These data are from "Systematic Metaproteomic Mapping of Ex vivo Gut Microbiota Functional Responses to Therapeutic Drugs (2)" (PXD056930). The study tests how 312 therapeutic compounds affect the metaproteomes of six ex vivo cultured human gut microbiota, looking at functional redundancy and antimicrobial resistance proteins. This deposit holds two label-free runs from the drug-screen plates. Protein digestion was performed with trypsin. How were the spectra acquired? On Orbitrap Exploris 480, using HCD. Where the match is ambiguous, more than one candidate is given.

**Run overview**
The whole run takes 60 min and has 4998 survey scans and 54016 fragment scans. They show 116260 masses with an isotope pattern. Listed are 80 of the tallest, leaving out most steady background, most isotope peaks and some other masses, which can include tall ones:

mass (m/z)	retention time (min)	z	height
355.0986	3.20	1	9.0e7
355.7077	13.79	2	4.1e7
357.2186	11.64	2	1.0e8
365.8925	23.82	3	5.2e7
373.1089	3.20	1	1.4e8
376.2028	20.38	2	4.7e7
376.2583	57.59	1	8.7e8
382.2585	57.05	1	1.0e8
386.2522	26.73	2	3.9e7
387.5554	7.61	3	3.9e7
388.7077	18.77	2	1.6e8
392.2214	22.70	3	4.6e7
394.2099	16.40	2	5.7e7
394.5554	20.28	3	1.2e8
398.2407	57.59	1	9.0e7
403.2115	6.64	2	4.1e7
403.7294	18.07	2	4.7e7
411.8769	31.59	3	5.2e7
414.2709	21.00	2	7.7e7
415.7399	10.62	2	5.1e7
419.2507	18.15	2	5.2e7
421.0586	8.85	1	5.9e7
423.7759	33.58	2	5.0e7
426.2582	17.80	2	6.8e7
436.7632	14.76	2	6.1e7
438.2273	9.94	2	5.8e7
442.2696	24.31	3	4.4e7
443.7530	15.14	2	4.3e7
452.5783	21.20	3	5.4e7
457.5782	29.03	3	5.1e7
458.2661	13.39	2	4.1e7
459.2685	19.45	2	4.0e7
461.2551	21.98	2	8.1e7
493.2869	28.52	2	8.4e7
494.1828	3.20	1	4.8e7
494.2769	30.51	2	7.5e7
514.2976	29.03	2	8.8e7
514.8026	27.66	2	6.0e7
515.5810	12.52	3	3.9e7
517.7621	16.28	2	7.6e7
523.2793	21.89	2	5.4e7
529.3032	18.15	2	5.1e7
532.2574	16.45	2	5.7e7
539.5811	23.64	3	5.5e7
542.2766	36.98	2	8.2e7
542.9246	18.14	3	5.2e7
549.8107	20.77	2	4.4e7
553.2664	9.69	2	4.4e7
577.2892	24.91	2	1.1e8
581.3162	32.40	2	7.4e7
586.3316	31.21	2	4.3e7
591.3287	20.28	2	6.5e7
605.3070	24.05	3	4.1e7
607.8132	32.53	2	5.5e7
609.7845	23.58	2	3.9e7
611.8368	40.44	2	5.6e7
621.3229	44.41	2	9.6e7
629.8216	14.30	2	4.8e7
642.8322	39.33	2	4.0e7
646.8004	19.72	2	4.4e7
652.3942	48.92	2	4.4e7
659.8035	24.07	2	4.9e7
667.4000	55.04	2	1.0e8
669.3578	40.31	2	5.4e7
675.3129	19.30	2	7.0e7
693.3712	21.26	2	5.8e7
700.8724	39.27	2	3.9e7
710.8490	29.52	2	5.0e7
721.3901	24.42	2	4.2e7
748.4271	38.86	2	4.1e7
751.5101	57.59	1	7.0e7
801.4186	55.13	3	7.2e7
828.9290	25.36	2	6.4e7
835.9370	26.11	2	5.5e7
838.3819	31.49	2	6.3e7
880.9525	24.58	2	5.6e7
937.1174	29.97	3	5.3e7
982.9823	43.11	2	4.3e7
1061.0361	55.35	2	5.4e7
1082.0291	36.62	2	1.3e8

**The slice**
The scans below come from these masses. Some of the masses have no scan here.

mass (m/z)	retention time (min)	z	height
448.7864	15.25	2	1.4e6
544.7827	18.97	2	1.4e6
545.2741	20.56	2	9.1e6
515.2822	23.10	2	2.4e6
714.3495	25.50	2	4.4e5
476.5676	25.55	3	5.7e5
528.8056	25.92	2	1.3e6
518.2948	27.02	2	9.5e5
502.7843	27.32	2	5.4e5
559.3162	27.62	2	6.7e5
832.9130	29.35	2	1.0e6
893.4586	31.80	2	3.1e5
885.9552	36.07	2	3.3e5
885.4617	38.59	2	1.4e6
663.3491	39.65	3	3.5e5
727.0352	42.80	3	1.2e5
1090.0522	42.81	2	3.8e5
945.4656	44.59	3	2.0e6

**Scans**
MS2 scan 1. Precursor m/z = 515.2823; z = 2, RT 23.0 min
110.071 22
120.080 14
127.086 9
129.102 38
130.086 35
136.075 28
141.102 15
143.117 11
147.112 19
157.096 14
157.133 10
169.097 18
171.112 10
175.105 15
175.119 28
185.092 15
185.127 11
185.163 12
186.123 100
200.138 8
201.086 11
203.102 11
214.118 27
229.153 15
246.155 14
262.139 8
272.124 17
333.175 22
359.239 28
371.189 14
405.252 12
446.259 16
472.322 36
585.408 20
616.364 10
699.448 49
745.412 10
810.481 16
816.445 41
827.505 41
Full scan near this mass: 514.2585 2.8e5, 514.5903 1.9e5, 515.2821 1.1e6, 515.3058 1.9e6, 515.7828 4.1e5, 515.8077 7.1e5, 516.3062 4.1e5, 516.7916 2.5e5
Annotated peaks: 147.112 y1 +K, 262.139 y2 +D, 333.175 y3 +A, 446.259 y4 +I, 616.364 y6 +AV, 745.412 y7 +E, 816.445 y8 +A, 214.118 b2 +NV, 129.102 y1-H2O, 130.086 y1-NH3, 186.123 a2, 272.124 int AEA, 371.189 int VAEA
Top hit: NVAEAVIADK
ID confidence: 99%
Other candidates: none close
Further peaks fit a co-eluting peptide: TTQNLIIAR, charge 2, m/z 515.31; its peaks: 175.119 y1, 203.102 b2, 246.155 y2, 359.239 y3, 472.322 y4, 585.408 y5, 699.448 y6, 827.505 y7

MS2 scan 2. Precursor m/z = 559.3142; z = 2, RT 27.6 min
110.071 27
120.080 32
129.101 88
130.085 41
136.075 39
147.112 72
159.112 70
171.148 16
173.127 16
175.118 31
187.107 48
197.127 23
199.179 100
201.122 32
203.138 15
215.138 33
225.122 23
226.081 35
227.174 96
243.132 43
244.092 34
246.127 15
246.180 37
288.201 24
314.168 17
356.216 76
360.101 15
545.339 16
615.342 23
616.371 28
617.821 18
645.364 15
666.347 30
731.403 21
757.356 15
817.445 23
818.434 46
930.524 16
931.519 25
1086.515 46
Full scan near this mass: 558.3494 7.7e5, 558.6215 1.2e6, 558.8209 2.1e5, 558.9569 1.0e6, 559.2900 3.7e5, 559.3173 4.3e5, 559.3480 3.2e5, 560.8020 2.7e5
Annotated peaks: 175.118 y1 +R, 545.339 y5, 616.371 y6 +A, 731.403 y7 +N[Deamidated], 818.434 y8 +S, 931.519 y9 +L, 187.107 b2 +SV, 159.112 a2, 244.092 int N[Deamidated]AG
Top hit: SVLSN[Deamidated]AGLVTR
ID confidence: 85%
Other candidates: SVLSDNITLR (confidence 10%)
More than one sequence is compatible with the scan.

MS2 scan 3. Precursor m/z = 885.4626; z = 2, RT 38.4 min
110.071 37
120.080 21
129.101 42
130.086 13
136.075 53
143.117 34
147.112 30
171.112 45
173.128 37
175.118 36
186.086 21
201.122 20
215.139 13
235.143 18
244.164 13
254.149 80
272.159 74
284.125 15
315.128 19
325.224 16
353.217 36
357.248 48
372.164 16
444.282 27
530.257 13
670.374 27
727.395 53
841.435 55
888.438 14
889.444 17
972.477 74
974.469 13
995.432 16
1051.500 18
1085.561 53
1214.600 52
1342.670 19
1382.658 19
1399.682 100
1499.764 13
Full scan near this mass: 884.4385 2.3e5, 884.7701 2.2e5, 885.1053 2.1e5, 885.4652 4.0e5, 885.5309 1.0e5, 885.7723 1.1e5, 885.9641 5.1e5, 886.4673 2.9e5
Annotated peaks: 147.112 y1 +K, 357.248 y3 +PI, 444.282 y4 +S, 670.374 y6 +PE, 727.395 y7 +G, 841.435 y8 +N, 972.477 y9 +M, 1085.561 y10 +I, 1214.600 y11 +E, 1342.670 y12 +Q, 1399.682 y13 +G, 171.112 b2 +GL, 272.159 b3 +T, 129.101 y1-H2O, 130.086 y1-NH3, 1382.658 y13-NH3, 254.149 b3-H2O, 353.217 b4-H2O, 143.117 a2, 244.164 a3, 173.128 int TV-CO, 186.086 int GQ, 201.122 int TV, 215.139 int LT, 284.125 int GPE, 315.128 int GQE
Top hit: GLTVGQEIMNGPESPIK
ID confidence: 99%
Other candidates: none close

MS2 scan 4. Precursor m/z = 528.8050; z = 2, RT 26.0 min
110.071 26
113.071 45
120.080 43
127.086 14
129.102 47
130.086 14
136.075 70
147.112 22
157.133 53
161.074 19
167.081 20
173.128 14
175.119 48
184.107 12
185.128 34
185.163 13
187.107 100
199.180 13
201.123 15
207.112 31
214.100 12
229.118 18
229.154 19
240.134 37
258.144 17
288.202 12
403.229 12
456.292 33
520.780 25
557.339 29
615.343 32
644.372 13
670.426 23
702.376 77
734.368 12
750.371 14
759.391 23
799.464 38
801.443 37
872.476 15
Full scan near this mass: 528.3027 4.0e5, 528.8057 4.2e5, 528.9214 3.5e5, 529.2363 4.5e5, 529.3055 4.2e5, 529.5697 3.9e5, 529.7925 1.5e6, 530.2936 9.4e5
Annotated peaks: 147.112 y1 +K, 403.229 y4 +ANA, 644.372 y7 +AAV, 759.391 y8 +D, 872.476 y9 +I, 185.128 b2 +AL, 129.102 y1-H2O, 130.086 y1-NH3, 201.123 y2-NH3, 157.133 a2
Top hit: ALIDAAVANAK
ID confidence: 99%
Other candidates: none close
Further peaks fit a co-eluting peptide: QMEITPAIR, charge 2, m/z 529.79; its peaks: 175.119 y1, 288.202 y2, 456.292 y4, 557.339 y5, 670.426 y6, 799.464 y7

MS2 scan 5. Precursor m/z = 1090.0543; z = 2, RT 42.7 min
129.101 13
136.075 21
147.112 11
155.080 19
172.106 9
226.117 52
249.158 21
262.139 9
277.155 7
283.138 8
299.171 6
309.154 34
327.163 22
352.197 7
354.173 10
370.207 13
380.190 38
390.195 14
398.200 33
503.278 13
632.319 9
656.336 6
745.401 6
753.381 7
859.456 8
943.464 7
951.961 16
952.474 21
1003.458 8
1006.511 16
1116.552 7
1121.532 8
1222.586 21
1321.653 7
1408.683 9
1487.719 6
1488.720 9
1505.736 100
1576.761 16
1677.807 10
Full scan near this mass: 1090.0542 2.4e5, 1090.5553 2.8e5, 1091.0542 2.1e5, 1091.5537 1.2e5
Annotated peaks: 147.112 y1 +K, 262.139 y2 +D, 390.195 y3 +Q, 503.278 y4 +I, 632.319 y5 +E, 745.401 y6 +L, 859.456 y7 +N, 1006.511 y8 +F, 1121.532 y9 +D, 1222.586 y10 +T, 1321.653 y11 +V, 1408.683 y12 +S, 1505.736 y13 +P, 753.381 y13²⁺, 1576.761 y14 +A, 1677.807 y15 +T, 951.961 y18²⁺ +PGA, 277.155 b2 +IY, 129.101 y1-H2O, 1487.719 y13-H2O, 1488.720 y13-NH3, 943.464 y18-NH3²⁺, 656.336 b7-H2O, 249.158 a2, 155.080 int PG, 226.117 int PGA, 327.163 int PGAT, 398.200 int PGATA, 136.075 imm. Y
Top hit: IYPGATAPSVTDFNLEIQDK
ID confidence: 99%
Other candidates: none close

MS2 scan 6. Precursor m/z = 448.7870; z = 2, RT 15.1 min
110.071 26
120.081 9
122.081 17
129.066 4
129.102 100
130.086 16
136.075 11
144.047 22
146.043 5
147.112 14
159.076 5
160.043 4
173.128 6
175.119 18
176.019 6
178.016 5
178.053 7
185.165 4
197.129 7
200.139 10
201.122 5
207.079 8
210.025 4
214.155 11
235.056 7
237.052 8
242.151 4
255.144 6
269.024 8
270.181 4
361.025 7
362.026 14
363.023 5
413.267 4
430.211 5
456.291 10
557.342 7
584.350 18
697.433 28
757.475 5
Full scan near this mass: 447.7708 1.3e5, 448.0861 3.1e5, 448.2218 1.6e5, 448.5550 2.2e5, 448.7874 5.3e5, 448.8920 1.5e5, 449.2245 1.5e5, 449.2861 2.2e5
Annotated peaks: 175.119 y1 +R, 456.291 y4 +ALP, 584.350 y5 +Q, 697.433 y6 +L, 413.267 y7²⁺ +K, 200.139 b2 +AK, 255.144 y2-NH3
Top hit: AKLQALPR
ID confidence: 99%
Other candidates: none close

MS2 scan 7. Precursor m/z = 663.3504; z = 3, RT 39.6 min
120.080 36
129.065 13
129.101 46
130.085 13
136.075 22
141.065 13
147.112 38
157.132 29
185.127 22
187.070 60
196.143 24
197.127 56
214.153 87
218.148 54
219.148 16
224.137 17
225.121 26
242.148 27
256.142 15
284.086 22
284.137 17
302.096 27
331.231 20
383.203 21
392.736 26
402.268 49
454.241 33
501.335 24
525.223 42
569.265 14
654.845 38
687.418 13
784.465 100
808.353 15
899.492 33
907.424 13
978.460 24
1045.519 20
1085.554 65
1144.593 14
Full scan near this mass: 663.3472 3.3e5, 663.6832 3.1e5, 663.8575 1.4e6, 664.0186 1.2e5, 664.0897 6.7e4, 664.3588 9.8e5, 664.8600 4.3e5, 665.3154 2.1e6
Annotated peaks: 1045.519 y9, 1144.593 y10 +V, 185.127 b2 +IA, 242.148 b3 +G, 224.137 b3-H2O, 157.132 a2, 214.153 a3
Top hit: IAGSDISSLVVEKAEENAR
ID confidence: 60%
Other candidates: none close
Further peaks fit a co-eluting peptide: QLGEDPWVAIAK, charge 2, m/z 663.86; its peaks: 147.112 y1, 218.148 y2, 331.231 y3, 402.268 y4, 687.418 y6, 899.492 y8

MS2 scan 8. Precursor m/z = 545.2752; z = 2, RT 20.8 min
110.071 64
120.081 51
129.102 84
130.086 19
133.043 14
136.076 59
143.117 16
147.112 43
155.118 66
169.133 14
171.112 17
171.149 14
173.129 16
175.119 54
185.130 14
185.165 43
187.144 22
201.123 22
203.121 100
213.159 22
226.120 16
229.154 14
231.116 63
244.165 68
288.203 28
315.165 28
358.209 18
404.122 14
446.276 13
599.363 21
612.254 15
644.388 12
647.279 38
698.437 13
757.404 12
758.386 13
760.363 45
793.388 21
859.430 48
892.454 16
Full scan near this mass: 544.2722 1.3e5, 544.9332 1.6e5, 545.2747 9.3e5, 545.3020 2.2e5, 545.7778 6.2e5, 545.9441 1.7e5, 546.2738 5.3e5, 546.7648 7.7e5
Annotated peaks: 147.112 y1 +K, 244.165 y2 +P, 358.209 y3 +N, 647.279 y5 +C[Carbamidomethyl]Q[Deamidated], 760.363 y6 +I, 859.430 y7 +V, 231.116 b2 +VM, 129.102 y1-H2O, 130.086 y1-NH3, 203.121 a2, 404.122 int C[Carbamidomethyl]Q[Deamidated]N, 133.043 imm. C(cam)
Top hit: VMVIC[Carbamidomethyl]Q[Deamidated]NPK
ID confidence: 65%
Other candidates: VMVIC[Carbamidomethyl]QN[Deamidated]PK (confidence 35%)
The site of the modification is ambiguous.

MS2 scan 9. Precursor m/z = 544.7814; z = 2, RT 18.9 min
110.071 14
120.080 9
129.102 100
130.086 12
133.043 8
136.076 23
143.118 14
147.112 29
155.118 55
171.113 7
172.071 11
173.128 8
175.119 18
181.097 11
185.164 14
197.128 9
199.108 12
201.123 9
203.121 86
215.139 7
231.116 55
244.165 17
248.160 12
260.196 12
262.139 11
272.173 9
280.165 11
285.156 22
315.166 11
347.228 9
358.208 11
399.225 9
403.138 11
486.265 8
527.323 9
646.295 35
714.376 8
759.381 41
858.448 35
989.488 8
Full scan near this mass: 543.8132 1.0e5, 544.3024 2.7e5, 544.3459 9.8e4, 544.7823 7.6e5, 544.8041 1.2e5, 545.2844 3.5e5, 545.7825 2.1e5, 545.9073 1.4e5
Annotated peaks: 147.112 y1 +K, 244.165 y2 +P, 358.208 y3 +N, 486.265 y4 +Q, 646.295 y5 +C[Carbamidomethyl], 759.381 y6 +I, 858.448 y7 +V, 989.488 y8 +M, 231.116 b2 +VM, 129.102 y1-H2O, 130.086 y1-NH3, 203.121 a2, 403.138 int C[Carbamidomethyl]QN, 133.043 imm. C(cam)
Top hit: VMVIC[Carbamidomethyl]QNPK
ID confidence: 99%
Other candidates: none close

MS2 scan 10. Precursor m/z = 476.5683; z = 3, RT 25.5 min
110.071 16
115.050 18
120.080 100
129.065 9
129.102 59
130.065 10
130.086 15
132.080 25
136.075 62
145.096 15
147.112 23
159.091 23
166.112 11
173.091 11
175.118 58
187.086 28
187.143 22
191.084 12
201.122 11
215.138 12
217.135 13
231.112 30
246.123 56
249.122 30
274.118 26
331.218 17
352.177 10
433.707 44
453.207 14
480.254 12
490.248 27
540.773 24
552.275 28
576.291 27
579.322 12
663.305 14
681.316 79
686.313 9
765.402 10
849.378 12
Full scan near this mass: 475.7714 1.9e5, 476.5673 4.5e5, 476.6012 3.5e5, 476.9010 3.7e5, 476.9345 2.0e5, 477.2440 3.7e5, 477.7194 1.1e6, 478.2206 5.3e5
Annotated peaks: 175.118 y1 +R, 331.218 y2 +R, 166.112 y2²⁺, 352.177 y6²⁺, 433.707 y7²⁺ +Y, 490.248 y8²⁺ +I, 540.773 y9²⁺ +T, 576.291 y10²⁺ +A, 686.313 y6-NH3, 849.378 y7-NH3, 249.122 a2, 145.096 int AT-CO, 173.091 int AT, 187.143 int TI-CO, 215.138 int TI, 120.080 imm. F, 136.075 imm. Y
Top hit: EFATIYGEADRR
ID confidence: 99%
Other candidates: none close

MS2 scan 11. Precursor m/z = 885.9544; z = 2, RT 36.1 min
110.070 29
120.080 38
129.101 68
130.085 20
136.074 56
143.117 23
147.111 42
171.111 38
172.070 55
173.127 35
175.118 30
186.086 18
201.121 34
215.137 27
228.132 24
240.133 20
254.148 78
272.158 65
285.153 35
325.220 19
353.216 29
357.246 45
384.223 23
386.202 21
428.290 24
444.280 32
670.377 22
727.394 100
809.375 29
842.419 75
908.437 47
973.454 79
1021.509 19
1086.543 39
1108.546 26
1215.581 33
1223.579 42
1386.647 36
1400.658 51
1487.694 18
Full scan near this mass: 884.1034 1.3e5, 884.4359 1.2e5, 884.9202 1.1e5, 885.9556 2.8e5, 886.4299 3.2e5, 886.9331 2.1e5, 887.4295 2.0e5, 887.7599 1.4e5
Relative to scan 3, this peptide measures about 0.98 Da heavier. Recurring here: that scan's b2, b3, y1, y3, y4, y6 and y7. Shifted by that mass: that scan's y8 to 842.419, y9 to 973.454, y10 to 1086.543, y11 to 1215.581, y13 to 1400.658.
Annotated peaks: 147.111 y1 +K, 357.246 y3 +PI, 444.280 y4 +S, 670.377 y6 +PE, 727.394 y7 +G, 842.419 y8 +N[Deamidated], 973.454 y9 +M, 1086.543 y10 +I, 1215.581 y11 +E, 1400.658 y13 +GQ, 171.111 b2 +GL, 272.158 b3 +T, 129.101 y1-H2O, 130.085 y1-NH3, 254.148 b3-H2O, 353.216 b4-H2O, 143.117 a2, 173.127 int TV-CO, 186.086 int GQ, 201.121 int TV, 215.137 int LT, 285.153 int VGQ, 386.202 int TVGQ
Top hit: GLTVGQEIMN[Deamidated]GPESPIK
ID confidence: 99%
Other candidates: none close

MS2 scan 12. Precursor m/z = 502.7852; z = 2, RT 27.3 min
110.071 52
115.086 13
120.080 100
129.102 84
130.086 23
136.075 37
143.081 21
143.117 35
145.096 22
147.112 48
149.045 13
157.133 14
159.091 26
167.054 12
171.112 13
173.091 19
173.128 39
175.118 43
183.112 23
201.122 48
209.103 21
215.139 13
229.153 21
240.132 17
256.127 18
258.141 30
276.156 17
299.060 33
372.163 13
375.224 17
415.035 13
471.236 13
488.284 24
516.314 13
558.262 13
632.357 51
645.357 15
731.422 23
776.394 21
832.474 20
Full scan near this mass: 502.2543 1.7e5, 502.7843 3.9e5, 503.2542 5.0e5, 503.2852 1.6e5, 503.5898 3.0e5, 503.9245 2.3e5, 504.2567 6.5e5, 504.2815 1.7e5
Annotated peaks: 147.112 y1 +K, 375.224 y3 +LD, 632.357 y6 +GSL, 731.422 y7 +V, 832.474 y8 +T, 173.091 b2 +AT, 129.102 y1-H2O, 130.086 y1-NH3, 256.127 b3-H2O, 145.096 a2
Top hit: ATTVGSLLDK
ID confidence: 90%
Other candidates: none close
Further peaks fit a co-eluting peptide: HAYVSFDTVAAAQK, charge 3, m/z 503.26; its peaks: 209.103 b2, 372.163 b3, 471.236 b4, 488.284 y5, 558.262 b5

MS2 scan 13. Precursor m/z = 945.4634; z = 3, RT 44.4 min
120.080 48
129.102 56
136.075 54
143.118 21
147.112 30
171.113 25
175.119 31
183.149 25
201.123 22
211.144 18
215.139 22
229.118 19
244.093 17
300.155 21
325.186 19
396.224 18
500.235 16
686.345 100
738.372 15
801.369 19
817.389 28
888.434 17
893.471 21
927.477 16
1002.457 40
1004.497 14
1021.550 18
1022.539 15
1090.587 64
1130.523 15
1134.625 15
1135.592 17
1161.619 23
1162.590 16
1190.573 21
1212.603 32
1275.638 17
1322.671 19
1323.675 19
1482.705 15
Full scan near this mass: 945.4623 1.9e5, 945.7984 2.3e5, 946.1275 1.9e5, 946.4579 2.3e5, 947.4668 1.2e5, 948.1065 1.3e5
Annotated peaks: 147.112 y1 +K, 686.345 y6, 817.389 y7 +M, 888.434 y8 +A, 1002.457 y9 +N, 1212.603 y11 +PI, 1190.573 b11, 129.102 y1-H2O, 300.155 int EIG, 325.186 int PIN, 396.224 int PINA, 120.080 imm. F
Top hit: TGLTADC[Carbamidomethyl]TKLEIGDFPINAMPGQEQK
ID confidence: 90%
Other candidates: none close

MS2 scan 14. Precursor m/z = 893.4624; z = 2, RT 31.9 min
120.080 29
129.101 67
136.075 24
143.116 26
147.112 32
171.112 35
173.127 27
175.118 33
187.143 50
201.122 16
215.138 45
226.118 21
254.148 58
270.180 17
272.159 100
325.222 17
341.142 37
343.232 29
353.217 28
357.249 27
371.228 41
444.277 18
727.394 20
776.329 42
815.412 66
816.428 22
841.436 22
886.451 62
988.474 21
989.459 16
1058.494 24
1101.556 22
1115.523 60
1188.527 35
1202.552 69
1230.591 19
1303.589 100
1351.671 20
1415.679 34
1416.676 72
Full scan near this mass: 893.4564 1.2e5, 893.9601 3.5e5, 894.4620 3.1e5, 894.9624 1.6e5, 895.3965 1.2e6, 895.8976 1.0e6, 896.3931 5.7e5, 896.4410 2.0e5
Compared with scan 3, this peptide measures about 16.00 Da heavier. Shared peaks include scan 3's b2, b3, y1, y3, y4, y7 and y8. Moved by the same mass: that scan's y9 to 988.474, y10 to 1101.556, y11 to 1230.591, y13 to 1415.679.
Annotated peaks: 147.112 y1 +K, 357.249 y3 +PI, 444.277 y4 +S, 727.394 y7 +GPE, 841.436 y8 +N, 988.474 y9 +M[Oxidation], 1101.556 y10 +I, 1230.591 y11 +E, 1415.679 y13 +GQ, 171.112 b2 +GL, 272.159 b3 +T, 371.228 b4 +V, 129.101 y1-H2O, 1351.671 y13-CH4SO, 254.148 b3-H2O, 353.217 b4-H2O, 143.116 a2, 343.232 a4
Top hit: GLTVGQEIM[Oxidation]NGPESPIK
ID confidence: 90%
Other candidates: none close

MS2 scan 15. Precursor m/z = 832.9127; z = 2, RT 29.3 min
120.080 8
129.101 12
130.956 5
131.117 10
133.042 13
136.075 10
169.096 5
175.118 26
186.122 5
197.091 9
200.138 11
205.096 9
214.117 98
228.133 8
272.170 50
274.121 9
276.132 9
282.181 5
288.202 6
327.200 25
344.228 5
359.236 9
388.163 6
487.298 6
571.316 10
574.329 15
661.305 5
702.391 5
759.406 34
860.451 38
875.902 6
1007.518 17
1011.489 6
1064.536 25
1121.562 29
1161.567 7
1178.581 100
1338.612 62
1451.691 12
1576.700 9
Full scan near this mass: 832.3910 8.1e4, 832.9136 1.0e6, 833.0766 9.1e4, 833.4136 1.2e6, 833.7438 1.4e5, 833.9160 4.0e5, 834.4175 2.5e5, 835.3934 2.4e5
Annotated peaks: 175.118 y1 +R, 288.202 y2 +L, 359.236 y3 +A, 487.298 y4 +Q, 574.329 y5 +S, 759.406 y7 +GQ, 860.451 y8 +T, 1007.518 y9 +F, 1064.536 y10 +G, 1121.562 y11 +G, 1178.581 y12 +G, 1338.612 y13 +C[Carbamidomethyl], 1451.691 y14 +L, 214.117 b2 +VN, 327.200 b3 +L, 197.091 b2-NH3, 186.122 a2, 200.138 int NL-CO, 205.096 int GF, 228.133 int NL, 274.121 int LC[Carbamidomethyl], 388.163 int NLC[Carbamidomethyl], 120.080 imm. F, 133.042 imm. C(cam)
Top hit: VNLC[Carbamidomethyl]GGGFTGQSQALR
ID confidence: 99%
Other candidates: none close

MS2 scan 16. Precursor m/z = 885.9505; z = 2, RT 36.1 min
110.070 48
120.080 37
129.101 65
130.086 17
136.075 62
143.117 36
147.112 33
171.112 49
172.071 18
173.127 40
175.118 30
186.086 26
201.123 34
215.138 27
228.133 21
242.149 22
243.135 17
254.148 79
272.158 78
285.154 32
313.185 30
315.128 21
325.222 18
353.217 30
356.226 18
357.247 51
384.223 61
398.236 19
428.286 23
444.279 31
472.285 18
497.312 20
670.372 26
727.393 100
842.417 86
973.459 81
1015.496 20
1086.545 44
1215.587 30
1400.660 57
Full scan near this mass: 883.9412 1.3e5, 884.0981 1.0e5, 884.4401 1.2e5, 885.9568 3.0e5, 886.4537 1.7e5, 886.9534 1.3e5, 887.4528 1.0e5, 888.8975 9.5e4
Same precursor as scan 11 and at about the same time. The peaks in common include that scan's y4, y6, y7, y8, y9, y10, y11 and y13.
Annotated peaks: 147.112 y1 +K, 357.247 y3 +PI, 444.279 y4 +S, 670.372 y6 +PE, 727.393 y7 +G, 842.417 y8 +N[Deamidated], 973.459 y9 +M, 1086.545 y10 +I, 1215.587 y11 +E, 1400.660 y13 +GQ, 171.112 b2 +GL, 272.158 b3 +T, 129.101 y1-H2O, 130.086 y1-NH3, 254.148 b3-H2O, 353.217 b4-H2O, 143.117 a2, 173.127 int TV-CO, 186.086 int GQ, 201.123 int TV, 215.138 int LT, 243.135 int EI, 285.154 int VGQ, 315.128 int GQE
Top hit: GLTVGQEIMN[Deamidated]GPESPIK
ID confidence: 99%
Other candidates: none close

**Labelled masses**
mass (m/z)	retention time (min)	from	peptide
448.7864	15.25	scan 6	AKLQALPR
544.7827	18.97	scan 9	VMVIC[Carbamidomethyl]QNPK
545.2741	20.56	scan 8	VMVIC[Carbamidomethyl]Q[Deamidated]NPK (site uncertain)
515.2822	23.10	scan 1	NVAEAVIADK
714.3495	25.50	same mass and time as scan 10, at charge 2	EFATIYGEADRR
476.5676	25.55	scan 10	EFATIYGEADRR
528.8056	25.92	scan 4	ALIDAAVANAK
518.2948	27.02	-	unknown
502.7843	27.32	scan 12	ATTVGSLLDK
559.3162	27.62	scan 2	SVLSN[Deamidated]AGLVTR
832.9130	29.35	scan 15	VNLC[Carbamidomethyl]GGGFTGQSQALR
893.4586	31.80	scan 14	GLTVGQEIM[Oxidation]NGPESPIK
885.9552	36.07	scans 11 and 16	GLTVGQEIMN[Deamidated]GPESPIK
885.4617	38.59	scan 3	GLTVGQEIMNGPESPIK
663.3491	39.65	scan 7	IAGSDISSLVVEKAEENAR (uncertain)
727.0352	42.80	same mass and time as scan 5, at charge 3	IYPGATAPSVTDFNLEIQDK
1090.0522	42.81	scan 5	IYPGATAPSVTDFNLEIQDK
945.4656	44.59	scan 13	TGLTADC[Carbamidomethyl]TKLEIGDFPINAMPGQEQK